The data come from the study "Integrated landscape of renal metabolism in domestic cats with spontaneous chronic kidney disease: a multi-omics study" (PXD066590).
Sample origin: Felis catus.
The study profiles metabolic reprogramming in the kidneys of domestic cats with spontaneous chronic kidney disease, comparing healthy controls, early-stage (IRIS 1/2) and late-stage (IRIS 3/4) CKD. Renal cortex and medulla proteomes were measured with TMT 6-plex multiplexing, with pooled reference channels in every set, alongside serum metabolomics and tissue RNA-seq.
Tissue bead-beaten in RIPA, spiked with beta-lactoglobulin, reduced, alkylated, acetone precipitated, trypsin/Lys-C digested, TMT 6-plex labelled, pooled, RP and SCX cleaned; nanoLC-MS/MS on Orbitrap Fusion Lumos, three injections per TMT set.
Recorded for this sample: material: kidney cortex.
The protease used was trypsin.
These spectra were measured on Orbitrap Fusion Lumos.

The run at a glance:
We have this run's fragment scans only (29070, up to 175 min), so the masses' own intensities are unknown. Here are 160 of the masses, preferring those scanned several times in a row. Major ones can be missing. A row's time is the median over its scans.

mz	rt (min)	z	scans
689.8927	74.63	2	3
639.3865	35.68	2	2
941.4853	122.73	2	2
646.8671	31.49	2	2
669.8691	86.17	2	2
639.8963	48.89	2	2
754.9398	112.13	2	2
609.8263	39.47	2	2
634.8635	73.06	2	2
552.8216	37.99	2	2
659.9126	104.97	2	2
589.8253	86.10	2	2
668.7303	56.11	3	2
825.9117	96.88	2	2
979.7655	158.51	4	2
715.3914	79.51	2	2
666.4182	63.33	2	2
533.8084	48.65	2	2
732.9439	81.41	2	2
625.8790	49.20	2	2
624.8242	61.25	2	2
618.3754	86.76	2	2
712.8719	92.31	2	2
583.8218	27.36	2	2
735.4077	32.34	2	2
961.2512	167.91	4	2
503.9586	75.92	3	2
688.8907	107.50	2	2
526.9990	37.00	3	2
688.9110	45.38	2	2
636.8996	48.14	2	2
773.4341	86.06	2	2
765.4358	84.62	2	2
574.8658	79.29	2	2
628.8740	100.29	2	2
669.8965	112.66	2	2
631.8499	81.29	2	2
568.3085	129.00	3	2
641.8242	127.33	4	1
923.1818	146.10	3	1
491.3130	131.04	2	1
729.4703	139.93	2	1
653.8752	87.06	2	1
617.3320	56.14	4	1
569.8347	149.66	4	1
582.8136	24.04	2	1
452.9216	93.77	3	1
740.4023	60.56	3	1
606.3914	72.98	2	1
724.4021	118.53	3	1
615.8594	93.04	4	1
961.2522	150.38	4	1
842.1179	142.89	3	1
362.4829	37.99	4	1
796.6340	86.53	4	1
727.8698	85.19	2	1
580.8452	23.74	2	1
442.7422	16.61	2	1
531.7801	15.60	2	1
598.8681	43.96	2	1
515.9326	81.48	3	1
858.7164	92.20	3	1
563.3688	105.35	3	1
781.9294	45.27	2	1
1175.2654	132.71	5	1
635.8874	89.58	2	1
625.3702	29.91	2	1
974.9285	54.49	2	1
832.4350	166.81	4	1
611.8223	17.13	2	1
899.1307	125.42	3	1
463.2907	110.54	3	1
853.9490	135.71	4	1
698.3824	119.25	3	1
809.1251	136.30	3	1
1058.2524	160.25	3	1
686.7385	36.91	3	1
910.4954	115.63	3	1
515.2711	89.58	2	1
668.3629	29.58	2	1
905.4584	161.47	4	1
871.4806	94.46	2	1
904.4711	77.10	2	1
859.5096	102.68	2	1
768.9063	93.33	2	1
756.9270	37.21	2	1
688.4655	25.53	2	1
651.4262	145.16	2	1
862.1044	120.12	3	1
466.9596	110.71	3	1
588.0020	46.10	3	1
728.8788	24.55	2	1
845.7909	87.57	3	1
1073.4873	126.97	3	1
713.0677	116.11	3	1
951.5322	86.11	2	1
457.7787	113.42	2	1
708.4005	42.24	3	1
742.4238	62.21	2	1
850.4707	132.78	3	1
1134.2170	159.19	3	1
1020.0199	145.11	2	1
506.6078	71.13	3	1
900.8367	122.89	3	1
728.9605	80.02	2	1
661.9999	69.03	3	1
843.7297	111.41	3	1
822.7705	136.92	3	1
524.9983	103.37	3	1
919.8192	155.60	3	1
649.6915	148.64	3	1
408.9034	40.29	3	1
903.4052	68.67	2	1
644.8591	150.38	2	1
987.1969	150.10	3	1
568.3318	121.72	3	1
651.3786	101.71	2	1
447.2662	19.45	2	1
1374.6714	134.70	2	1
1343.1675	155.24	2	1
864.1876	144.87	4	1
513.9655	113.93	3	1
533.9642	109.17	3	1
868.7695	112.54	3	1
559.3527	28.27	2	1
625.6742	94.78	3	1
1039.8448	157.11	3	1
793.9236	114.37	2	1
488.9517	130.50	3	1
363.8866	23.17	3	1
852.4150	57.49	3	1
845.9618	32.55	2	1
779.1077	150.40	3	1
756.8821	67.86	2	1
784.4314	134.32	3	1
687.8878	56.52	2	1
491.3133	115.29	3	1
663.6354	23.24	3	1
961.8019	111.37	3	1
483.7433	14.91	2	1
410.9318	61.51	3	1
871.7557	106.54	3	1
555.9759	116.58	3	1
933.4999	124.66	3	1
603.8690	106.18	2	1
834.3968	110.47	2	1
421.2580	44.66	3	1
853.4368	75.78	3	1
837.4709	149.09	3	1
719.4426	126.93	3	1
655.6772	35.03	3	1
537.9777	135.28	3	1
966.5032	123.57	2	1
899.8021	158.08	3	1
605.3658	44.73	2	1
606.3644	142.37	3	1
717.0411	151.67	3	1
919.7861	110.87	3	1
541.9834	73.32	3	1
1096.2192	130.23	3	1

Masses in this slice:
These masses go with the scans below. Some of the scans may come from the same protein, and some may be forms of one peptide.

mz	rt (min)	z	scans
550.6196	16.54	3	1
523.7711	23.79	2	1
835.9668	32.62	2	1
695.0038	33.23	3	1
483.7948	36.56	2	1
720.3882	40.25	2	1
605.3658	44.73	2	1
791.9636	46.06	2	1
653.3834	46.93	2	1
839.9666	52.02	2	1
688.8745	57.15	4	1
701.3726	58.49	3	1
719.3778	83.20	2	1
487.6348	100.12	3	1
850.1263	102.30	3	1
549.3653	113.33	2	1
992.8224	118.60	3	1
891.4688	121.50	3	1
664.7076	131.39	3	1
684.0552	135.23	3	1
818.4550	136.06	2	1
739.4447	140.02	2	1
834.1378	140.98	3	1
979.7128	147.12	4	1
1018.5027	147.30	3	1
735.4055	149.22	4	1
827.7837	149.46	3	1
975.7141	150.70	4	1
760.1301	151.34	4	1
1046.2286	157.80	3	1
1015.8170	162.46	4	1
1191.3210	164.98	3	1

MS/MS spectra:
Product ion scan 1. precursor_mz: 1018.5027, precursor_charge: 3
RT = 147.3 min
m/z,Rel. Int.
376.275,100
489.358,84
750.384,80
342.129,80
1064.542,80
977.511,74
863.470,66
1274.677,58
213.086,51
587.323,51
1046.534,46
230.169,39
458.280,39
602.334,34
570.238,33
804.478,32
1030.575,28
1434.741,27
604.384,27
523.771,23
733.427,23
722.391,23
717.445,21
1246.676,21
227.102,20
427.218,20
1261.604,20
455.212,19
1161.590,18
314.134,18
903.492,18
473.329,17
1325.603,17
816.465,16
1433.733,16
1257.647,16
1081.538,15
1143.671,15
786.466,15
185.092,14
Peak annotations: 376.275 is y(1) +K[+229.1629], 489.358 is y(2) +I, 604.384 is y(3) +D, 733.427 is y(4) +E, 1081.538 is y(7) +NSM[+15.9949], 1325.603 is y(9) +DE, 458.280 is b(2) +[+229.1629]-LD, 587.323 is b(3) +E, 750.384 is b(4) +Y, 863.470 is b(5) +L, 977.511 is b(6) +N, 1064.542 is b(7) +S, 1161.590 is b(8) +P, 1274.677 is b(9) +L, 816.465 is y(5)-CH4SO, 903.492 is y(6)-CH4SO, 1261.604 is y(9)-CH4SO, 1046.534 is b(7)-H2O, 1257.647 is b(9)-NH3, 722.391 is a(4), 1246.676 is a(9), 185.092 is internal SP, 213.086 is internal PD, 342.129 is internal PDE, 455.212 is internal LPDE, 570.238 is internal PDEID, 230.169 is intact tag
Assignment: [+229.1629]-LDEYLNSPLPDEIDENSM[+15.9949]EDIK[+229.1629] (99%)

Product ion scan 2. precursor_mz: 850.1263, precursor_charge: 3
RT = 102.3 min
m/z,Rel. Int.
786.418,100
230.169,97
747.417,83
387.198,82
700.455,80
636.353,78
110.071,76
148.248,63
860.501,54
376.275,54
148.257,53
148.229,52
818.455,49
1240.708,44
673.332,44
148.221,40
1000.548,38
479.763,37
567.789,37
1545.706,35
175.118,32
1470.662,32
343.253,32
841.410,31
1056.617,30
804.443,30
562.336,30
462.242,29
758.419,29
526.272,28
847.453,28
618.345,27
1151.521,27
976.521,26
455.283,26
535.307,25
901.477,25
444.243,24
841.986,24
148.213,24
Peak annotations: 376.275 is y(1) +K[+229.1629], 562.336 is y(3) +GE, 747.417 is y(5) +GQ, 860.501 is y(6) +L, 1056.617 is y(8) +PV, 1240.708 is y(10) +PS, 535.307 is b(3) +[+229.1629]-SAF, 636.353 is b(4) +T, 804.443 is b(6) +PA, 976.521 is b(8) +TA, 618.345 is b(4)-H2O, 230.169 is intact tag
Assignment: [+229.1629]-SAFTPATATGSSPSPVLGQGEK[+229.1629] (90%)

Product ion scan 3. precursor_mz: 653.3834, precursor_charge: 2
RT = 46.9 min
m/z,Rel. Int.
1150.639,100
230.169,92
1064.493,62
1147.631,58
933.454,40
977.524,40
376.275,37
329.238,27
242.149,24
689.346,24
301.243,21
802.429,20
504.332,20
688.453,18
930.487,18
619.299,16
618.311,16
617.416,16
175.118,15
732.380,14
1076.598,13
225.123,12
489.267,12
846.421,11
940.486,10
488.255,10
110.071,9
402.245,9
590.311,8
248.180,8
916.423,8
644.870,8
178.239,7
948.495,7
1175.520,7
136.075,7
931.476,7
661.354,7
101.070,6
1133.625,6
Peak annotations: 376.275 is y(1) +K[+229.1629], 504.332 is y(2) +Q, 617.416 is y(3) +I, 688.453 is y(4) +A, 489.267 is b(2) +[+229.1629]-MQ, 618.311 is b(3) +E, 689.346 is b(4) +A, 802.429 is b(5) +I, 930.487 is b(6) +Q, 590.311 is a(3), 661.354 is a(4), 644.870 is parent-NH3^2, 101.070 is immonium Q, 230.169 is intact tag
Assignment: [+229.1629]-MQEAIQK[+229.1629] (98%)

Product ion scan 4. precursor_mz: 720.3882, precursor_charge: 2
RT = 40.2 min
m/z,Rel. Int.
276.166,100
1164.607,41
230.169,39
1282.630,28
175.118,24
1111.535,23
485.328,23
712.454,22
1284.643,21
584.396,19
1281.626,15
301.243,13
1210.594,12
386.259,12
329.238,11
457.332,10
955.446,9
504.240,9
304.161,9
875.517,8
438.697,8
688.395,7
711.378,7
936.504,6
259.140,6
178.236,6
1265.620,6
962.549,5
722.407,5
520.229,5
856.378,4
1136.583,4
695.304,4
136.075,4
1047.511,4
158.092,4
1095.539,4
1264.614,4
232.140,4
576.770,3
Peak annotations: 175.118 is y(1) +R, 276.166 is y(2) +T, 856.378 is y(7), 955.446 is y(8) +V, 1111.535 is y(10) +GV, 329.238 is b(1) +[+229.1629]-V, 386.259 is b(2) +G, 485.328 is b(3) +V, 584.396 is b(4) +V, 712.454 is b(5) +Q, 875.517 is b(6) +Y, 962.549 is b(7) +S, 1164.607 is b(9) +SD, 158.092 is y(1)-NH3, 259.140 is y(2)-NH3, 301.243 is a(1), 457.332 is a(3), 711.378 is parent-H2O^2, 136.075 is immonium Y, 230.169 is intact tag
Assignment: [+229.1629]-VGVVQYSSDTR (99%)

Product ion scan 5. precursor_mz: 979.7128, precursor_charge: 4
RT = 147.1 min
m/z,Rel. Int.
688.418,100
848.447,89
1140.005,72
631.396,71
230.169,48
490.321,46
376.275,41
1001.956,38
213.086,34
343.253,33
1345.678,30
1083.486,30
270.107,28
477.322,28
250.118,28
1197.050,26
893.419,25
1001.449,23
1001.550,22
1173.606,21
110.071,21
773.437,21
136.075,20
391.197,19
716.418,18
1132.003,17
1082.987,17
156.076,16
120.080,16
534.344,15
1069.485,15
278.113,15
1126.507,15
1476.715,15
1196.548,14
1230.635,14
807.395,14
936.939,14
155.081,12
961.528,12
Peak annotations: 376.275 is y(1) +K[+229.1629], 477.322 is y(2) +T, 534.344 is y(3) +G, 631.396 is y(4) +P, 688.418 is y(5) +G, 848.447 is y(6) +C[+57.0215], 961.528 is y(7) +I, 1173.606 is y(9) +PD, 343.253 is b(1) +[+229.1629]-L, 490.321 is b(2) +F, 716.418 is b(4) +PE, 773.437 is b(5) +G, 1001.550 is b(7) +LD, 1345.678 is b(10) +QTD, 1476.715 is b(11) +M, 807.395 is b(12)^2 +H, 893.419 is b(14)^2 +GD, 936.939 is b(15)^2 +S, 1001.449 is b(16)^2 +E, 1082.987 is b(17)^2 +Y, 1140.005 is b(18)^2 +N, 1196.548 is b(19)^2 +I, 155.081 is internal GP, 213.086 is internal PD, 250.118 is internal YN-CO, 270.107 is internal GPD, 278.113 is internal YN, 391.197 is internal YNI, 110.071 is immonium H, 120.080 is immonium F, 136.075 is immonium Y, 230.169 is intact tag, 1001.956 is b(16)^2+i, 1083.486 is b(17)^2+i, 1197.050 is b(19)^2+i
Assignment: [+229.1629]-LFPEGLDQTDMHGDSEYNIM[+15.9949]FGPDIC[+57.0215]GPGTK[+229.1629] (99%)

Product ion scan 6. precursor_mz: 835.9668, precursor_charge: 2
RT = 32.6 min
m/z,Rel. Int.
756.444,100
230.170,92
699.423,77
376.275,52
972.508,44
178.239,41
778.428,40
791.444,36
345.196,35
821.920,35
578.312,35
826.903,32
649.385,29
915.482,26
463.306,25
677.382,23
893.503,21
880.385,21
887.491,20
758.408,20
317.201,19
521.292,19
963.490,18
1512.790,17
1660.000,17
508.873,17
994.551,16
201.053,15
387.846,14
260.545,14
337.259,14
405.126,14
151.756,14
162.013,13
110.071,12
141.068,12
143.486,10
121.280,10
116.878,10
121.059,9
Peak annotations: 376.275 is y(1) +K[+229.1629], 699.423 is y(4) +PPE, 756.444 is y(5) +G, 893.503 is y(6) +H, 994.551 is y(7) +T, 317.201 is b(1) +[+229.1629]-S, 521.292 is b(3) +FG, 578.312 is b(4) +G, 677.382 is b(5) +V, 778.428 is b(6) +T, 915.482 is b(7) +H, 972.508 is b(8) +G, 649.385 is a(5), 887.491 is a(7), 110.071 is immonium H, 230.170 is intact tag
Assignment: [+229.1629]-SFGGVTHGPPEK[+229.1629] (99%)

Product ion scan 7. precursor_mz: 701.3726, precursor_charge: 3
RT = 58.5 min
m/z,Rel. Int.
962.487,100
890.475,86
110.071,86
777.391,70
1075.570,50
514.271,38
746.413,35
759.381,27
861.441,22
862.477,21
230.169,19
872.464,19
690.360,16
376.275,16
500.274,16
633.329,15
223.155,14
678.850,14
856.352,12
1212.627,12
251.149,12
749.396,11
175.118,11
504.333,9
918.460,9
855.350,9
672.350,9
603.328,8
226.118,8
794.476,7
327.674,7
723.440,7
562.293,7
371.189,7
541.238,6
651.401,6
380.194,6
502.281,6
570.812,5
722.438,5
Peak annotations: 175.118 is y(1) +R, 562.293 is y(5), 633.329 is y(6) +A, 746.413 is y(7) +I, 861.441 is y(8) +D, 962.487 is y(9) +T, 1075.570 is y(10) +I, 1212.627 is y(11) +H, 502.281 is b(3) +[+229.1629]-ASN, 603.328 is b(4) +T, 690.360 is b(5) +S, 777.391 is b(6) +S, 890.475 is b(7) +L, 514.271 is b(8)^2 +H, 570.812 is b(9)^2 +I, 678.850 is b(11)^2 +TD, 672.350 is b(5)-H2O, 759.381 is b(6)-H2O, 872.464 is b(7)-H2O, 749.396 is a(6), 862.477 is a(7), 223.155 is internal LH-CO, 251.149 is internal LH, 110.071 is immonium H, 230.169 is intact tag
Assignment: [+229.1629]-ASNTSSLHITDIANATTR (99%)

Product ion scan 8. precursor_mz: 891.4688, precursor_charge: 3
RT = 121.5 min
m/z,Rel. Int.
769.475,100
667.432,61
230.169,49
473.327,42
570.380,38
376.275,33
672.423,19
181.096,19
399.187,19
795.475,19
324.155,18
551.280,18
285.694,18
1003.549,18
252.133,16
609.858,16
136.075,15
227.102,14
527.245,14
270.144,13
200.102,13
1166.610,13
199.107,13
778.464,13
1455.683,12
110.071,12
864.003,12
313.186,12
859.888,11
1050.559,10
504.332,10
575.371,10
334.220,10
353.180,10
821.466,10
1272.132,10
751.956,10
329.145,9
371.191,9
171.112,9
Peak annotations: 376.275 is y(1) +K[+229.1629], 473.327 is y(2) +P, 570.380 is y(3) +P, 285.694 is y(3)^2, 667.432 is y(4) +P, 334.220 is y(4)^2, 1003.549 is b(7), 1166.610 is b(8) +Y, 1455.683 is b(10) +C[+57.0215]E, 778.464 is y(5)-NH3, 324.155 is internal EPP, 551.280 is internal PPEVQ, 136.075 is immonium Y, 230.169 is intact tag
Assignment: [+229.1629]-TLTETDLYC[+57.0215]EPPEVQPPPK[+229.1629] (90%)

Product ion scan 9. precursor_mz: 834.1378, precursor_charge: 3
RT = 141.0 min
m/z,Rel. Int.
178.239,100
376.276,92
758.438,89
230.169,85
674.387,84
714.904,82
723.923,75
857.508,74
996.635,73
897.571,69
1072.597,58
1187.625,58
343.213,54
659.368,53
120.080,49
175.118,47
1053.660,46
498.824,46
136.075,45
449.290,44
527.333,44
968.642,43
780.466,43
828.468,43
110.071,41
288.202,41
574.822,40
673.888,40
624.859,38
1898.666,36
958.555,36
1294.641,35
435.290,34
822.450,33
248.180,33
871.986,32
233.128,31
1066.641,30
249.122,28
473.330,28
Peak annotations: 175.118 is y(1) +R, 288.202 is y(2) +L, 659.368 is y(5) +LEE, 758.438 is y(6) +V, 857.508 is y(7) +V, 958.555 is y(8) +T, 1072.597 is y(9) +N, 1187.625 is y(10) +D, 343.213 is b(4)^2, 897.571 is b(6) +LV, 449.290 is b(6)^2, 996.635 is b(7) +V, 498.824 is b(7)^2, 1053.660 is b(8) +G, 527.333 is b(8)^2, 714.904 is b(11)^2 +PYD, 822.450 is b(13)^2 +NT, 871.986 is b(14)^2 +V, 968.642 is a(7), 828.468 is parent-NH3^3, 136.075 is immonium Y, 230.169 is intact tag
Assignment: [+229.1629]-RLGELVVGPYDNTVVLEELR (99%)

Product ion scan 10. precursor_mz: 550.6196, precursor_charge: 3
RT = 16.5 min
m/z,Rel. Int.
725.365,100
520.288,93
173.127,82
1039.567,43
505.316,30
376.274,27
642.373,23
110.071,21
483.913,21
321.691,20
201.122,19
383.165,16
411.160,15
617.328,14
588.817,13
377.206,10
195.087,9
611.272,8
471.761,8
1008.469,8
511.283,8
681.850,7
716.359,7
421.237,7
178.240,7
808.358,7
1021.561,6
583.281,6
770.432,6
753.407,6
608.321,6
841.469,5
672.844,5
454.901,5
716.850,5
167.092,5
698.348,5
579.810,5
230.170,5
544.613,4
Peak annotations: 376.274 is y(1) +K[+229.1629], 505.316 is y(2) +E, 642.373 is y(3) +H, 321.691 is y(3)^2, 770.432 is y(4) +Q, 841.469 is y(5) +A, 421.237 is y(5)^2, 471.761 is y(6)^2 +T, 1039.567 is y(7) +P, 520.288 is y(7)^2, 588.817 is y(8)^2 +H, 617.328 is y(9)^2 +G, 681.850 is y(10)^2 +E, 454.901 is y(10)^3, 725.365 is y(11)^2 +S, 483.913 is y(11)^3, 201.122 is b(2) +SL, 611.272 is b(6), 1008.469 is b(10), 753.407 is y(4)-NH3, 377.206 is y(4)-NH3^2, 1021.561 is y(7)-H2O, 511.283 is y(7)-H2O^2, 579.810 is y(8)-H2O^2, 608.321 is y(9)-H2O^2, 672.844 is y(10)-H2O^2, 716.359 is y(11)-H2O^2, 716.850 is y(11)-NH3^2, 173.127 is a(2), 583.281 is a(6), 544.613 is parent-H2O^3, 167.092 is internal GH-CO, 195.087 is internal GH, 411.160 is internal SEGH, 110.071 is immonium H, 230.170 is intact tag
Assignment: SLSEGHPTAQHEK[+229.1629] (99%)

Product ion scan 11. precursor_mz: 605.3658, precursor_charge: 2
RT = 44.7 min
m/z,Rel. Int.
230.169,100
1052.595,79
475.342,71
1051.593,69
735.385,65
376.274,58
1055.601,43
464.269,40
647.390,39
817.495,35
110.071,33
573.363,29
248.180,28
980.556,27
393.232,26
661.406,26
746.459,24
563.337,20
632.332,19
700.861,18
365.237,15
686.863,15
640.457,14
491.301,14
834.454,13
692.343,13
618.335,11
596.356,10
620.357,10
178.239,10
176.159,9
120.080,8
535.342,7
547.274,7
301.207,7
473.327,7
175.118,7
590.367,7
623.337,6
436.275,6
Peak annotations: 376.274 is y(1) +K[+229.1629], 475.342 is y(2) +V, 590.367 is y(3) +D, 647.390 is y(4) +G, 746.459 is y(5) +V, 817.495 is y(6) +A, 393.232 is b(1) +[+229.1629]-Y, 464.269 is b(2) +A, 563.337 is b(3) +V, 620.357 is b(4) +G, 735.385 is b(5) +D, 834.454 is b(6) +V, 365.237 is a(1), 436.275 is a(2), 535.342 is a(3), 596.356 is parent-H2O^2, 230.169 is intact tag
Assignment: [+229.1629]-YAVGDVK[+229.1629] (99%)

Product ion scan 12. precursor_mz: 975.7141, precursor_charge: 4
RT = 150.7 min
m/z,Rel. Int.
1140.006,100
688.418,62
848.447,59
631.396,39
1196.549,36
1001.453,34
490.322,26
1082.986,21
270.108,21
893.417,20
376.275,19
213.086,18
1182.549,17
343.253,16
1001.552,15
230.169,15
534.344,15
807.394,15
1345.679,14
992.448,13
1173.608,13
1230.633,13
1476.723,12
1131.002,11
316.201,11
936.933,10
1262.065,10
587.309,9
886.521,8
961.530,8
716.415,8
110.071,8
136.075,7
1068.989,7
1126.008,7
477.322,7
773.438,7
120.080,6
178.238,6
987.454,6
Against scan 5, the neutral mass is about 15.99 Da lighter. The peaks in common include that scan's y(1), y(2), y(3), y(4), y(5), y(6), y(7) and y(9).
Peak annotations: 376.275 is y(1) +K[+229.1629], 477.322 is y(2) +T, 534.344 is y(3) +G, 631.396 is y(4) +P, 316.201 is y(4)^2, 688.418 is y(5) +G, 848.447 is y(6) +C[+57.0215], 961.530 is y(7) +I, 1173.608 is y(9) +PD, 587.309 is y(9)^2, 343.253 is b(1) +[+229.1629]-L, 490.322 is b(2) +F, 716.415 is b(4) +PE, 773.438 is b(5) +G, 886.521 is b(6) +L, 1001.552 is b(7) +D, 1345.679 is b(10) +QTD, 1476.723 is b(11) +M, 807.394 is b(12)^2 +H, 893.417 is b(14)^2 +GD, 936.933 is b(15)^2 +S, 1001.453 is b(16)^2 +E, 1082.986 is b(17)^2 +Y, 1140.006 is b(18)^2 +N, 1196.549 is b(19)^2 +I, 1262.065 is b(20)^2 +M, 992.448 is b(16)-H2O^2, 1131.002 is b(18)-H2O^2, 213.086 is internal PD, 270.108 is internal GPD, 110.071 is immonium H, 120.080 is immonium F, 136.075 is immonium Y, 230.169 is intact tag
Assignment: [+229.1629]-LFPEGLDQTDMHGDSEYNIMFGPDIC[+57.0215]GPGTK[+229.1629] (99%)

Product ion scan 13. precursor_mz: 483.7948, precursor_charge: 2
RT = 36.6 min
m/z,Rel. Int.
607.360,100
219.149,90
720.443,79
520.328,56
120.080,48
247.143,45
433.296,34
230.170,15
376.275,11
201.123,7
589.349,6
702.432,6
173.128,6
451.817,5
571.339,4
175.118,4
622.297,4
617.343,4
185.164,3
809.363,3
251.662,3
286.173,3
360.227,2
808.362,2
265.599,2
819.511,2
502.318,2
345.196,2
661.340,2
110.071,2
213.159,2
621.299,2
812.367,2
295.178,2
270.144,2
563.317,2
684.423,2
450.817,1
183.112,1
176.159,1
Peak annotations: 376.275 is y(1) +K[+229.1629], 433.296 is y(2) +G, 520.328 is y(3) +S, 607.360 is y(4) +S, 720.443 is y(5) +L, 819.511 is y(6) +V, 247.143 is b(2) +FV, 360.227 is b(3) +L, 502.318 is y(3)-H2O, 589.349 is y(4)-H2O, 295.178 is y(4)-H2O^2, 702.432 is y(5)-H2O, 219.149 is a(2), 173.128 is internal LS-CO, 183.112 is internal LS-H2O, 185.164 is internal VL-CO, 201.123 is internal LS, 213.159 is internal VL, 120.080 is immonium F, 230.170 is intact tag
Assignment: FVLSSGK[+229.1629] (99%)

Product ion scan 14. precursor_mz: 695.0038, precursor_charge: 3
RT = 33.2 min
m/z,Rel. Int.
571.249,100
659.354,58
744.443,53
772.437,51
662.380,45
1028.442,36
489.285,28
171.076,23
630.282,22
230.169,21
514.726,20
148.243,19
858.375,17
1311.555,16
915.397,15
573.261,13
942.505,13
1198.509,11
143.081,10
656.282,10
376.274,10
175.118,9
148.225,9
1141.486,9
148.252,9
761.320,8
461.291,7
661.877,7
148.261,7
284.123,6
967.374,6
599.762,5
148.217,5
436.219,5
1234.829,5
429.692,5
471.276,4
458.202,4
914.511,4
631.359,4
Peak annotations: 175.118 is y(1) +R, 573.261 is y(5), 630.282 is y(6) +G, 761.320 is y(7) +M, 858.375 is y(8) +P, 429.692 is y(8)^2, 915.397 is y(9) +G, 458.202 is y(9)^2, 1028.442 is y(10) +P[+15.9949], 514.726 is y(10)^2, 1141.486 is y(11) +P[+15.9949], 571.249 is y(11)^2, 1198.509 is y(12) +G, 599.762 is y(12)^2, 1311.555 is y(13) +P[+15.9949], 656.282 is y(13)^2, 489.285 is b(3) +[+229.1629]-TGT, 659.354 is b(5) +P[+15.9949]G, 772.437 is b(6) +L, 942.505 is b(8) +P[+15.9949]G, 471.276 is b(3)-H2O, 461.291 is a(3), 631.359 is a(5), 744.443 is a(6), 914.511 is a(8), 143.081 is internal P[+15.9949]G-CO, 171.076 is internal P[+15.9949]G, 284.123 is internal P[+15.9949]GP[+15.9949], 230.169 is intact tag
Assignment: [+229.1629]-TGTP[+15.9949]GLP[+15.9949]GP[+15.9949]P[+15.9949]GPMGP[+15.9949]P[+15.9949]GDR (70%)

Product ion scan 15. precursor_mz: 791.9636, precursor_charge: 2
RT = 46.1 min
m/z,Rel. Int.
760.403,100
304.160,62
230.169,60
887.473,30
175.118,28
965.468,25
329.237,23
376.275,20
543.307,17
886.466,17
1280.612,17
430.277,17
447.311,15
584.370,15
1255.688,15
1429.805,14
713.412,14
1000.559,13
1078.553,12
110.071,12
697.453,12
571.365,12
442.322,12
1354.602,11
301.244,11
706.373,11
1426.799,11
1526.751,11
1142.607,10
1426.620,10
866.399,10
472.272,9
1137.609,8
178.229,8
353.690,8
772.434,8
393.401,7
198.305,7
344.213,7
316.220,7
Peak annotations: 376.275 is y(1) +K[+229.1629], 447.311 is y(2) +A, 584.370 is y(3) +H, 697.453 is y(4) +I, 329.237 is b(1) +[+229.1629]-V, 442.322 is b(2) +I, 571.365 is b(3) +E, 886.466 is b(6) +AED, 301.244 is a(1), 110.071 is immonium H, 230.169 is intact tag
Assignment: [+229.1629]-VIEAEDIHAK[+229.1629] (99%)

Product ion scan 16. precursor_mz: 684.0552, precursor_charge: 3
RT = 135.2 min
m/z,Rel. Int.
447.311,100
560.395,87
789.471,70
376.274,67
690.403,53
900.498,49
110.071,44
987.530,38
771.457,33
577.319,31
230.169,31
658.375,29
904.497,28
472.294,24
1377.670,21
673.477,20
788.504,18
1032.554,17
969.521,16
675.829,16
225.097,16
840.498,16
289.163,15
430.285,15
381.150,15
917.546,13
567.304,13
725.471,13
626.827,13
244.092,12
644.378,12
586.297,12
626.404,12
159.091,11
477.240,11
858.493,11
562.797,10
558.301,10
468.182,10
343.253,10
Peak annotations: 376.274 is y(1) +K[+229.1629], 447.311 is y(2) +A, 560.395 is y(3) +L, 673.477 is y(4) +I, 788.504 is y(5) +D, 917.546 is y(6) +E, 430.285 is b(2) +[+229.1629]-TV, 577.319 is b(3) +M[+15.9949], 690.403 is b(4) +L, 789.471 is b(5) +V, 904.497 is b(6) +D, 1032.554 is b(7) +Q, 1377.670 is b(10) +TED, 626.404 is b(4)-CH4SO, 725.471 is b(5)-CH4SO, 771.457 is b(5)-H2O, 840.498 is b(6)-CH4SO, 244.092 is internal DQ, 230.169 is intact tag
Assignment: [+229.1629]-TVM[+15.9949]LVDQTEDILAK[+229.1629] (99%)

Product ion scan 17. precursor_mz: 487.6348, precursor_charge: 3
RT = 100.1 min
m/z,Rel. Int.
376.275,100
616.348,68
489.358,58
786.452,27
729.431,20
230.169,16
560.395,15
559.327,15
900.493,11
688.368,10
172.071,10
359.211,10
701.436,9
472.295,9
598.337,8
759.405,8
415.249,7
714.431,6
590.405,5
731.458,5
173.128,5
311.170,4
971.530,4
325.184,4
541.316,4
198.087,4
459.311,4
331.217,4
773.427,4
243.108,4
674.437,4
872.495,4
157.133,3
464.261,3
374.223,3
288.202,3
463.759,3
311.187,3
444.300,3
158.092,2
Peak annotations: 376.275 is y(1) +K[+229.1629], 489.358 is y(2) +L, 560.395 is y(3) +A, 674.437 is y(4) +N, 731.458 is y(5) +G, 359.211 is b(1) +[+229.1629]-E, 472.295 is b(2) +L, 559.327 is b(3) +S, 616.348 is b(4) +G, 729.431 is b(5) +L, 786.452 is b(6) +G, 900.493 is b(7) +N, 971.530 is b(8) +A, 714.431 is y(5)-NH3, 541.316 is b(3)-H2O, 598.337 is b(4)-H2O, 331.217 is a(1), 444.300 is a(2), 701.436 is a(5), 872.495 is a(7), 172.071 is internal GN, 243.108 is internal GNA, 230.169 is intact tag
Assignment: [+229.1629]-ELSGLGNALK[+229.1629] isolated at M+1 (99%)

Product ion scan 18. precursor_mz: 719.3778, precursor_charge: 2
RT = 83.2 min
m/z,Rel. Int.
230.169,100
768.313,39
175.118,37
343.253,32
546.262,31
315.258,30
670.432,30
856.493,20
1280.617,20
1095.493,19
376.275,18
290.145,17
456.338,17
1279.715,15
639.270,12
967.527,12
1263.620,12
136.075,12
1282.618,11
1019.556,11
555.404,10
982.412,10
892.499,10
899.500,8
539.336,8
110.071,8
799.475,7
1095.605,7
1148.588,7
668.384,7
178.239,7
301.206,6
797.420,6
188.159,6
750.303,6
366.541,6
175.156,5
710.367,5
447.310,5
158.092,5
Peak annotations: 175.118 is y(1) +R, 290.145 is y(2) +D, 639.270 is y(5) +GYE, 768.313 is y(6) +E, 982.412 is y(8) +VD, 1095.493 is y(9) +L, 343.253 is b(1) +[+229.1629]-L, 456.338 is b(2) +L, 555.404 is b(3) +V, 670.432 is b(4) +D, 799.475 is b(5) +E, 856.493 is b(6) +G, 1019.556 is b(7) +Y, 1148.588 is b(8) +E, 1263.620 is b(9) +D, 158.092 is y(1)-NH3, 750.303 is y(6)-H2O, 315.258 is a(1), 710.367 is parent-H2O^2, 136.075 is immonium Y, 230.169 is intact tag
Assignment: [+229.1629]-LLVDEGYEDR (99%)

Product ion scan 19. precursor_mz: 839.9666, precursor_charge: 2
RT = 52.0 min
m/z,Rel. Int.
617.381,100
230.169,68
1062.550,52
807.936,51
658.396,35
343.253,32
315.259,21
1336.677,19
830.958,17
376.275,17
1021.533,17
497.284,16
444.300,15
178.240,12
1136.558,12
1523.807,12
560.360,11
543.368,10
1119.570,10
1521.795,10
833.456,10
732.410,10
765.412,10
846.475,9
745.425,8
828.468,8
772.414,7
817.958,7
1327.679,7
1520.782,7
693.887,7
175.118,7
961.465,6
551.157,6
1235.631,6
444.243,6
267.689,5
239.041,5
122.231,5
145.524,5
Peak annotations: 376.275 is y(1) +K[+229.1629], 560.360 is y(3) +PS, 617.381 is y(4) +G, 732.410 is y(5) +D, 833.456 is y(6) +T, 1021.533 is y(8) +ST, 1136.558 is y(9) +D, 1235.631 is y(10) +V, 1336.677 is y(11) +T, 343.253 is b(1) +[+229.1629]-I, 444.300 is b(2) +T, 543.368 is b(3) +V, 658.396 is b(4) +D, 745.425 is b(5) +S, 846.475 is b(6) +T, 1062.550 is b(8) +TD, 1119.570 is b(9) +G, 828.468 is b(6)-H2O, 315.259 is a(1), 830.958 is parent-H2O^2, 230.169 is intact tag
Assignment: [+229.1629]-ITVDSTTDGPSK[+229.1629] (99%)

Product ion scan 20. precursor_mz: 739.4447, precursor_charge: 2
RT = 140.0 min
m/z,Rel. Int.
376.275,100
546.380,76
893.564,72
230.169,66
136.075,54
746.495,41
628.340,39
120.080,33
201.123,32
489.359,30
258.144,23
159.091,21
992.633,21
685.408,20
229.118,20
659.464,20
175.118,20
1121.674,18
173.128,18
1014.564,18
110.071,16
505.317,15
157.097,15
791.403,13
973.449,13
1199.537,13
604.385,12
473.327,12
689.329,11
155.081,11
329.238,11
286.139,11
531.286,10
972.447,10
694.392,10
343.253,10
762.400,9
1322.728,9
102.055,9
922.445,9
Peak annotations: 376.275 is y(1) +K[+229.1629], 489.359 is y(2) +I, 546.380 is y(3) +G, 659.464 is y(4) +L, 746.495 is y(5) +S, 893.564 is y(6) +F, 992.633 is y(7) +V, 1121.674 is y(8) +E, 201.123 is b(2) +SI, 258.144 is b(3) +G, 173.128 is a(2), 157.097 is internal GV, 229.118 is internal VE, 286.139 is internal GVE, 102.055 is immonium E, 120.080 is immonium F, 230.169 is intact tag
Assignment: SIGVEVFSLGIK[+229.1629] (99%)

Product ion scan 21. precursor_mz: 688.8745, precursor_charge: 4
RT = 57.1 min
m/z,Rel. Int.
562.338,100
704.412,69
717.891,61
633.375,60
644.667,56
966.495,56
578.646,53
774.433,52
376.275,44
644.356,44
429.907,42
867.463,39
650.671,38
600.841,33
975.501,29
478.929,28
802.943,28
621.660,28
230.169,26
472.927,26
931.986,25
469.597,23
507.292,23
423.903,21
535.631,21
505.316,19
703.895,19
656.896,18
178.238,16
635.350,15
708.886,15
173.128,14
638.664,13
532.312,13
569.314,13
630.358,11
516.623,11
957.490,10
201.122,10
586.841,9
Peak annotations: 376.275 is y(1) +K[+229.1629], 505.316 is y(2) +E, 562.338 is y(3) +G, 633.375 is y(4) +A, 704.412 is y(5) +A, 532.312 is b(5)^2, 600.841 is b(6)^2 +H, 644.356 is b(7)^2 +S, 429.907 is b(7)^3, 717.891 is b(8)^2 +F, 478.929 is b(8)^3, 774.433 is b(9)^2 +I, 516.623 is b(9)^3, 802.943 is b(10)^2 +G, 535.631 is b(10)^3, 867.463 is b(11)^2 +E, 578.646 is b(11)^3, 931.986 is b(12)^2 +E, 621.660 is b(12)^3, 975.501 is b(13)^2 +S, 650.671 is b(13)^3, 635.350 is b(7)-H2O^2, 708.886 is b(8)-H2O^2, 966.495 is b(13)-H2O^2, 230.169 is intact tag
Assignment: [+229.1629]-EK[+229.1629]YPSHSFIGEESVAAGEK[+229.1629] (99%)

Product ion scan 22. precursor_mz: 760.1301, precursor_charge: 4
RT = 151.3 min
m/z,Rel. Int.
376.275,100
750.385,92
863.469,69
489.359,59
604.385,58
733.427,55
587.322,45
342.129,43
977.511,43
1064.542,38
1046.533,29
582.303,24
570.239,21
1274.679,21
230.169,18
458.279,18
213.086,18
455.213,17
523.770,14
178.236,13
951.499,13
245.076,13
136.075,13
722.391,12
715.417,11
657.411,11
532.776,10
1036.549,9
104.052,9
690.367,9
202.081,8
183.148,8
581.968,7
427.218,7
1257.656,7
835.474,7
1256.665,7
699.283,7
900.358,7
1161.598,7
Compared with scan 1, the neutral mass is about 15.99 Da lighter. Shared peaks include scan 1's b(6), b(7), b(8), b(9), y(1), y(2), y(3) and y(4).
Peak annotations: 376.275 is y(1) +K[+229.1629], 489.359 is y(2) +I, 604.385 is y(3) +D, 733.427 is y(4) +E, 951.499 is y(6) +SM, 458.279 is b(2) +[+229.1629]-LD, 587.322 is b(3) +E, 750.385 is b(4) +Y, 863.469 is b(5) +L, 977.511 is b(6) +N, 1064.542 is b(7) +S, 1161.598 is b(8) +P, 1274.679 is b(9) +L, 715.417 is y(4)-H2O, 1046.533 is b(7)-H2O, 1256.665 is b(9)-H2O, 1257.656 is b(9)-NH3, 722.391 is a(4), 835.474 is a(5), 1036.549 is a(7), 202.081 is internal NS, 213.086 is internal PD, 245.076 is internal DE, 342.129 is internal PDE, 455.213 is internal LPDE, 570.239 is internal PDEID, 699.283 is internal PDEIDE, 104.052 is immonium M, 136.075 is immonium Y, 230.169 is intact tag
Assignment: [+229.1629]-LDEYLNSPLPDEIDENSMEDIK[+229.1629] (99%)

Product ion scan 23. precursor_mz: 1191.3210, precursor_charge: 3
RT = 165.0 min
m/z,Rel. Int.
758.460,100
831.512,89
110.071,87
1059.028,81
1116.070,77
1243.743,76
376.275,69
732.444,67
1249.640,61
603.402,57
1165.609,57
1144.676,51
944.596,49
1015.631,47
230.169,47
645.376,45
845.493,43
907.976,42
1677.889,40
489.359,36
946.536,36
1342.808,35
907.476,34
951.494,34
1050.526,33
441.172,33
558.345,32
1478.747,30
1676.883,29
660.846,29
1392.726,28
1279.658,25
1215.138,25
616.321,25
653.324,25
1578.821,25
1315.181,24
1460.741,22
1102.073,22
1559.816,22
Peak annotations: 376.275 is y(1) +K[+229.1629], 489.359 is y(2) +L, 603.402 is y(3) +N, 732.444 is y(4) +E, 831.512 is y(5) +V, 944.596 is y(6) +I, 1015.631 is y(7) +A, 1144.676 is y(8) +E, 1243.743 is y(9) +V, 1342.808 is y(10) +V, 558.345 is b(3) +[+229.1629]-TLN, 645.376 is b(4) +S, 758.460 is b(5) +I, 845.493 is b(6) +S, 946.536 is b(7) +T, 1249.640 is b(10) +STD, 1478.747 is b(13) +AAS, 1676.883 is b(15) +VV, 907.476 is b(16)^2 +H, 1059.028 is b(19)^2 +STD, 1460.741 is b(13)-H2O, 1559.816 is b(14)-H2O, 1050.526 is b(19)-NH3^2, 441.172 is internal HSTD, 110.071 is immonium H, 230.169 is intact tag, 907.976 is b(16)^2+i, 1677.889 is b(15)+i
Assignment: [+229.1629]-TLNSISTSTDAASVVHSTDLVVEAIVENLK[+229.1629] (99%)

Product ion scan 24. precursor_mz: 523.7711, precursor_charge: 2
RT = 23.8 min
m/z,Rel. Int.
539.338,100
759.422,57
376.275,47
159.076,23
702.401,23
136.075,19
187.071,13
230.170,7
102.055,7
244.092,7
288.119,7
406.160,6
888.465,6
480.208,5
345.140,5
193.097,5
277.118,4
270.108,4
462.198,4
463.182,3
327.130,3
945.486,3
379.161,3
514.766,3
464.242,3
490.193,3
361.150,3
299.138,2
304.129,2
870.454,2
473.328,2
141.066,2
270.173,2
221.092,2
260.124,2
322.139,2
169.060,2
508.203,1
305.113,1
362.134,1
Peak annotations: 376.275 is y(1) +K[+229.1629], 539.338 is y(2) +Y, 702.401 is y(3) +Y, 759.422 is y(4) +G, 888.465 is y(5) +E, 945.486 is y(6) +G, 159.076 is b(2) +TG, 288.119 is b(3) +E, 345.140 is b(4) +G, 508.203 is b(5) +Y, 870.454 is y(5)-H2O, 464.242 is y(6)-H2O^2, 141.066 is b(2)-H2O, 270.108 is b(3)-H2O, 327.130 is b(4)-H2O, 490.193 is b(5)-H2O, 260.124 is a(3), 480.208 is a(5), 514.766 is parent-H2O^2, 169.060 is internal GE-H2O, 187.071 is internal GE, 193.097 is internal GY-CO, 221.092 is internal GY, 244.092 is internal GEG, 102.055 is immonium E, 136.075 is immonium Y, 230.170 is intact tag
Assignment: TGEGYYK[+229.1629] (99%)

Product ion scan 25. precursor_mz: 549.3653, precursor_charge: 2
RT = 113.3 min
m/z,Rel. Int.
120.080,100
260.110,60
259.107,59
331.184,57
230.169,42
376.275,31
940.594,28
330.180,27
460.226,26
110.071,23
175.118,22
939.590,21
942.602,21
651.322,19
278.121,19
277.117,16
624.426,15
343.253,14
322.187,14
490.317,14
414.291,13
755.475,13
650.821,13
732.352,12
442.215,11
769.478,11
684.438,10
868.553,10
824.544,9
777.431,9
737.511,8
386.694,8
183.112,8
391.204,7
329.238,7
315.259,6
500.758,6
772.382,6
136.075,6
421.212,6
Peak annotations: 175.118 is y(1) +R, 684.438 is y(6), 755.475 is y(7) +A, 343.253 is b(1) +[+229.1629]-L, 414.291 is b(2) +A, 624.426 is b(4) +PL, 737.511 is b(5) +L, 824.544 is b(6) +S, 315.259 is a(1), 230.169 is intact tag
Assignment: [+229.1629]-LAPLLSVR (90%)

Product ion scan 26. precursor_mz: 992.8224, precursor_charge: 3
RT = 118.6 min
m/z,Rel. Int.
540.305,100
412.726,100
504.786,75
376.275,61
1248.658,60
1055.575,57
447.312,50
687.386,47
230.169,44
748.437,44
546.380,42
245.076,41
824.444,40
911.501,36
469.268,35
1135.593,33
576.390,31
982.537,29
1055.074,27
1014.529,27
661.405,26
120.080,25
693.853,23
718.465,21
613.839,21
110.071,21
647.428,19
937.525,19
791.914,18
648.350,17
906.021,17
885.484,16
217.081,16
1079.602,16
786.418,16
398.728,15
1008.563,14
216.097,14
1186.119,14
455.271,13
Peak annotations: 376.275 is y(1) +K[+229.1629], 447.312 is y(2) +A, 546.380 is y(3) +V, 661.405 is y(4) +D, 748.437 is y(5) +S, 911.501 is y(6) +Y, 982.537 is y(7) +A, 1055.074 is y(15)^2, 245.076 is b(2) +DE, 217.081 is a(2), 786.418 is internal PSDK[+229.1629]E, 885.484 is internal PSDK[+229.1629]EV, 120.080 is immonium F, 230.169 is intact tag, 1055.575 is y(15)^2+i
Assignment: DEFTNTC[+57.0215]PSDK[+229.1629]EVEIAYSDVAK[+229.1629] (90%)

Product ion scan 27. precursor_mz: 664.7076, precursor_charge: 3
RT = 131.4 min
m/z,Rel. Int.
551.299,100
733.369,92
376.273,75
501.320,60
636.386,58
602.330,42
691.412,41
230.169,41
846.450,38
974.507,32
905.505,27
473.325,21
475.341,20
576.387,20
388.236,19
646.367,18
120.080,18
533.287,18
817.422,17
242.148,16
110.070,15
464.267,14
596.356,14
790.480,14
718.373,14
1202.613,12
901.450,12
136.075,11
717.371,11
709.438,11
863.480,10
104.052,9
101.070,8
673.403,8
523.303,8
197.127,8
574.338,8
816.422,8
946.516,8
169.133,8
Peak annotations: 376.273 is y(1) +K[+229.1629], 475.341 is y(2) +V, 576.387 is y(3) +T, 691.412 is y(4) +D, 790.480 is y(5) +V, 905.505 is y(6) +D, 602.330 is b(4), 733.369 is b(5) +M, 846.450 is b(6) +L, 974.507 is b(7) +Q, 1202.613 is b(9) +ID, 673.403 is y(4)-H2O, 388.236 is a(2), 574.338 is a(4), 946.516 is a(7), 242.148 is internal LQ, 101.070 is immonium Q, 104.052 is immonium M, 230.169 is intact tag
Assignment: [+229.1629]-EGSVMLQIDVDTVK[+229.1629] (99%)
Probably mixed in: [+229.1629]-VSWDPSPSPVLGYK[+229.1629] (3+, m/z 664.04): 596.356 is y(3), 709.438 is y(4), 717.371 is b(4), 901.450 is b(6)

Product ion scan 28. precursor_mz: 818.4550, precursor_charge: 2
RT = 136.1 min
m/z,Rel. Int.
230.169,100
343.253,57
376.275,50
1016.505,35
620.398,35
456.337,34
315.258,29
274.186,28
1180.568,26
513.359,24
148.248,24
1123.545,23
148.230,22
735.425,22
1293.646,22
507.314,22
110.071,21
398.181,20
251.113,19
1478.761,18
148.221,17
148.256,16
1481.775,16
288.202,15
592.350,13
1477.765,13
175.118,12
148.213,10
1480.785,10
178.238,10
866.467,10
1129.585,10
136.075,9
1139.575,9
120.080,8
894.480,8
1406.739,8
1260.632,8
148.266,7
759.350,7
Peak annotations: 376.275 is y(1) +K[+229.1629], 507.314 is y(2) +M, 620.398 is y(3) +I, 735.425 is y(4) +D, 866.467 is y(5) +M, 1123.545 is y(7) +PC[+57.0215], 1180.568 is y(8) +G, 1293.646 is y(9) +L, 343.253 is b(1) +[+229.1629]-L, 456.337 is b(2) +L, 513.359 is b(3) +G, 1016.505 is b(7), 1129.585 is b(8) +I, 1260.632 is b(9) +M, 315.258 is a(1), 230.169 is intact tag
Assignment: [+229.1629]-LLGPC[+57.0215]MDIMK[+229.1629] (99%)

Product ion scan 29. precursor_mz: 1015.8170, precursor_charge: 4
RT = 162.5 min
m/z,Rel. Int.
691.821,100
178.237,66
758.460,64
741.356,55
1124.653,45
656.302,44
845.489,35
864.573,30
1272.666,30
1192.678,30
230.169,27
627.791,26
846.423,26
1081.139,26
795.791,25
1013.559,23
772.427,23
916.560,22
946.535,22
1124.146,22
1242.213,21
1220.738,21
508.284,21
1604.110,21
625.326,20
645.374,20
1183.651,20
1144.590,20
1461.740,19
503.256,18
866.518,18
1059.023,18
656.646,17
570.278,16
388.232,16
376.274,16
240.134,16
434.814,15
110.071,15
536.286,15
Against scan 23, the neutral mass is about 488.30 Da heavier. The peaks in common include scan 23's b(4), b(5), b(6), b(7), b(19)^2 and y(1). Moved by the same mass: that scan's y(4) to 1220.738 (y(6) here).
Peak annotations: 376.274 is y(1) +K[+229.1629], 864.573 is y(3) +K[+229.1629]M, 1220.738 is y(6) +ENL, 866.518 is y(11)^2, 1124.146 is y(16)^2, 1192.678 is y(17)^2 +H, 1242.213 is y(18)^2 +V, 645.374 is b(4), 758.460 is b(5) +I, 845.489 is b(6) +S, 946.535 is b(7) +T, 1059.023 is b(19)^2, 110.071 is immonium H, 230.169 is intact tag, 1124.653 is y(16)^2+i
Assignment: [+229.1629]-TLNSISTSTDAASVVHSTDLVVEAIVENLK[+229.1629]MK[+229.1629] (90%)

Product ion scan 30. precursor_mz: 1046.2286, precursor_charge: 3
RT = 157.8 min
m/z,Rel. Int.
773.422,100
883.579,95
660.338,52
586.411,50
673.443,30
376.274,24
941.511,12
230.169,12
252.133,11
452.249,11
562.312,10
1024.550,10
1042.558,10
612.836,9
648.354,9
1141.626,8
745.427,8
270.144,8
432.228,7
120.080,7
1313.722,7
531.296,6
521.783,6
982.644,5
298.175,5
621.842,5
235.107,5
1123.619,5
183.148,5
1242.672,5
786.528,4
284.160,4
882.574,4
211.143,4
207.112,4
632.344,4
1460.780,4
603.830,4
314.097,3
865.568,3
Peak annotations: 376.274 is y(1) +K[+229.1629], 586.411 is y(3) +PL, 673.443 is y(4) +S, 786.528 is y(5) +L, 883.579 is y(6) +P, 982.644 is y(7) +V, 432.228 is b(2) +[+229.1629]-SD, 531.296 is b(3) +V, 660.338 is b(4) +E, 773.422 is b(5) +I, 941.511 is b(7) +PA, 1042.558 is b(8) +T, 1141.626 is b(9) +V, 1242.672 is b(10) +T, 1313.722 is b(11) +A, 1460.780 is b(12) +F, 865.568 is y(6)-H2O, 1024.550 is b(8)-H2O, 1123.619 is b(9)-H2O, 632.344 is a(4), 745.427 is a(5), 183.148 is internal IP-CO, 207.112 is internal FS-CO, 211.143 is internal IP, 235.107 is internal FS, 252.133 is internal PAT-H2O, 270.144 is internal PAT, 298.175 is internal TVP, 120.080 is immonium F, 230.169 is intact tag
Assignment: [+229.1629]-SDVEIPATVTAFSFEDDTVPLSPLK[+229.1629] (99%)

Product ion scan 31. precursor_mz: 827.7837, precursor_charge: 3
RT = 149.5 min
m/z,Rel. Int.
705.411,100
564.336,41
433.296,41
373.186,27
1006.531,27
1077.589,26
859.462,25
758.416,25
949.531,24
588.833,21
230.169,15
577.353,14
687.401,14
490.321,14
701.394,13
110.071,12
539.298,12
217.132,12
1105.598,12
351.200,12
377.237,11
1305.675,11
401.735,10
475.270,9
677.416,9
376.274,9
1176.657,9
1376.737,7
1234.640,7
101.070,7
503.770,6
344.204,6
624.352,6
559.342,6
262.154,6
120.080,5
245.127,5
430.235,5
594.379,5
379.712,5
Peak annotations: 376.274 is y(1) +K[+229.1629], 433.296 is y(2) +G, 564.336 is y(3) +M, 701.394 is y(4) +H, 351.200 is y(4)^2, 758.416 is y(5) +G, 379.712 is y(5)^2, 859.462 is y(6) +T, 430.235 is y(6)^2, 1006.531 is y(7) +F, 503.770 is y(7)^2, 1105.598 is y(8) +V, 1234.640 is y(9) +E, 1305.675 is y(10) +A, 377.237 is b(1) +[+229.1629]-F, 490.321 is b(2) +L, 577.353 is b(3) +S, 705.411 is b(4) +Q, 949.531 is b(6) +PF, 1077.589 is b(7) +Q, 1176.657 is b(8) +V, 1376.737 is b(10) +AE, 559.342 is b(3)-H2O, 687.401 is b(4)-H2O, 677.416 is a(4), 217.132 is internal PF-CO, 245.127 is internal PF, 373.186 is internal QPF, 101.070 is immonium Q, 110.071 is immonium H, 120.080 is immonium F, 230.169 is intact tag
Assignment: [+229.1629]-FLSQPFQVAEVFTGHMGK[+229.1629] (99%)

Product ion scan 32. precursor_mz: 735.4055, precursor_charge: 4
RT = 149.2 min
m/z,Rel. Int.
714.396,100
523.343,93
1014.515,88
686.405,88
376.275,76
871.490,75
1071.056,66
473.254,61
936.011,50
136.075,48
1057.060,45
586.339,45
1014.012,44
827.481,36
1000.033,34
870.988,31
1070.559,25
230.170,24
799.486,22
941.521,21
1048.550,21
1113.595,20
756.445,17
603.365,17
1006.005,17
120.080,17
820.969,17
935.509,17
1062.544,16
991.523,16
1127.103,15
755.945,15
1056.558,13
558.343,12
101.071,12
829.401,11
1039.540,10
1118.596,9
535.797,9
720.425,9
Peak annotations: 376.275 is y(1) +K[+229.1629], 523.343 is y(2) +F, 686.405 is y(3) +Y, 799.486 is y(4) +L, 720.425 is y(9)^2, 755.945 is y(10)^2 +A, 870.988 is y(12)^2 +TE, 935.509 is y(13)^2 +E, 1056.558 is y(15)^2 +NQ, 473.254 is b(2) +[+229.1629]-EN, 586.339 is b(3) +L, 714.396 is b(4) +Q, 827.481 is b(5) +L, 941.521 is b(6) +N, 1014.012 is b(15)^2, 1070.559 is b(16)^2 +L, 1127.103 is b(17)^2 +L, 558.343 is a(3), 101.071 is immonium Q, 120.080 is immonium F, 136.075 is immonium Y, 230.170 is intact tag, 756.445 is y(10)^2+i, 1014.515 is b(15)^2+i
Assignment: [+229.1629]-ENLQLNQETEAIREELLYFK[+229.1629] (99%)

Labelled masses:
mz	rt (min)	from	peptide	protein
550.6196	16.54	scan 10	SLSEGHPTAQHEK[+229.1629]	ACADVL
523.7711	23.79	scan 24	TGEGYYK[+229.1629]	HADH
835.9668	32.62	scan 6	[+229.1629]-SFGGVTHGPPEK[+229.1629]	ACADVL
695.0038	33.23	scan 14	[+229.1629]-TGTP[+15.9949]GLP[+15.9949]GP[+15.9949]P[+15.9949]GPMGP[+15.9949]P[+15.9949]GDR (uncertain)	COL12A1, if the peptide is right
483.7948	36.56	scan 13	FVLSSGK[+229.1629]	CALR
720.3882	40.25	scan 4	[+229.1629]-VGVVQYSSDTR	COL12A1
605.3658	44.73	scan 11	[+229.1629]-YAVGDVK[+229.1629]	PRKAR2A
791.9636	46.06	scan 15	[+229.1629]-VIEAEDIHAK[+229.1629]	SELENBP1
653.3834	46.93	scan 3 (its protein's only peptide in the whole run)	[+229.1629]-MQEAIQK[+229.1629]	BORCS7 (rests on one peptide)
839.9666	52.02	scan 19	[+229.1629]-ITVDSTTDGPSK[+229.1629]	COL12A1
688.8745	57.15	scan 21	[+229.1629]-EK[+229.1629]YPSHSFIGEESVAAGEK[+229.1629]	IMPA1
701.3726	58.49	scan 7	[+229.1629]-ASNTSSLHITDIANATTR	HADH
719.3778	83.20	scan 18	[+229.1629]-LLVDEGYEDR	PTER
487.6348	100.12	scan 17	[+229.1629]-ELSGLGNALK[+229.1629] isolated at M+1	ACADVL
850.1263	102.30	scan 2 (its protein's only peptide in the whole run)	[+229.1629]-SAFTPATATGSSPSPVLGQGEK[+229.1629]	ITSN1 (rests on one peptide)
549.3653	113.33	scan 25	[+229.1629]-LAPLLSVR	SRRT
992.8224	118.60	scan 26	DEFTNTC[+57.0215]PSDK[+229.1629]EVEIAYSDVAK[+229.1629]	CLIC4
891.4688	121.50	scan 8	[+229.1629]-TLTETDLYC[+57.0215]EPPEVQPPPK[+229.1629]	UBA7
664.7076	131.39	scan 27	[+229.1629]-EGSVMLQIDVDTVK[+229.1629]	SELENBP1
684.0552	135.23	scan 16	[+229.1629]-TVM[+15.9949]LVDQTEDILAK[+229.1629]	HADH
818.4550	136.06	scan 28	[+229.1629]-LLGPC[+57.0215]MDIMK[+229.1629]	PRKAR2A
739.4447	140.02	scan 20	SIGVEVFSLGIK[+229.1629]	COL12A1
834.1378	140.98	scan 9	[+229.1629]-RLGELVVGPYDNTVVLEELR	COL12A1
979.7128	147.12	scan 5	[+229.1629]-LFPEGLDQTDMHGDSEYNIM[+15.9949]FGPDIC[+57.0215]GPGTK[+229.1629]	CALR
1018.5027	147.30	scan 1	[+229.1629]-LDEYLNSPLPDEIDENSM[+15.9949]EDIK[+229.1629]	CLIC4
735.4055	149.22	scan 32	[+229.1629]-ENLQLNQETEAIREELLYFK[+229.1629]	PTER
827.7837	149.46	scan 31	[+229.1629]-FLSQPFQVAEVFTGHMGK[+229.1629]	ATP5F1B
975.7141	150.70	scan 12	[+229.1629]-LFPEGLDQTDMHGDSEYNIMFGPDIC[+57.0215]GPGTK[+229.1629]	CALR
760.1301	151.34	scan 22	[+229.1629]-LDEYLNSPLPDEIDENSMEDIK[+229.1629]	CLIC4
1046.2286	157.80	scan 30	[+229.1629]-SDVEIPATVTAFSFEDDTVPLSPLK[+229.1629]	ADD3
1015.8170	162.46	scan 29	[+229.1629]-TLNSISTSTDAASVVHSTDLVVEAIVENLK[+229.1629]MK[+229.1629]	HADH
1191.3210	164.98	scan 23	[+229.1629]-TLNSISTSTDAASVVHSTDLVVEAIVENLK[+229.1629]	HADH

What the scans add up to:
- Scans 1, 22 and 26: 2 peptides of Chloride intracellular channel protein (CLIC4, A0ABI8AD37). These scans cover residues 151-172 and 228-249 of its 253 residues.
- Scans 4, 9, 19 and 20: 4 peptides of Collagen type XII alpha 1 chain (COL12A1, A0ABI7XGY5). These scans cover residues 57-68, 179-189, 266-277 and 1129-1148 of its 3062 residues. Scan 14 may belong here too.
- Scans 5, 12 and 13: 2 peptides of Calreticulin (CALR, A0ABI8ARZ6). These scans cover residues 49-55 and 112-142 of its 417 residues.
- Scans 6, 10 and 17: 3 peptides of Very long-chain specific acyl-CoA dehydrogenase, mitochondrial (ACADVL, A0ABI7XMS7). These scans cover residues 287-298, 483-492 and 588-600 of its 655 residues.
- Scans 7, 16, 23, 24 and 29: 5 peptides of 3-hydroxyacyl-CoA dehydrogenase (HADH, A0ABI7YC58). These scans cover residues 52-65, 96-127, 145-162 and 306-312 of its 314 residues.
- Scans 11 and 28: 2 peptides of cAMP-dependent protein kinase type II-alpha regulatory subunit (PRKAR2A, A0ABI8AAM4). These scans cover residues 349-355 and 367-376 of its 401 residues.
- Scans 15 and 27: 2 peptides of Methanethiol oxidase (SELENBP1, A0ABI7Z859). These scans cover residues 130-139 and 429-442 of its 481 residues.
- Scans 18 and 32: 2 peptides of N-acetyltaurine hydrolase (PTER, A0ABI7YS32). These scans cover residues 84-103 and 298-307 of its 364 residues.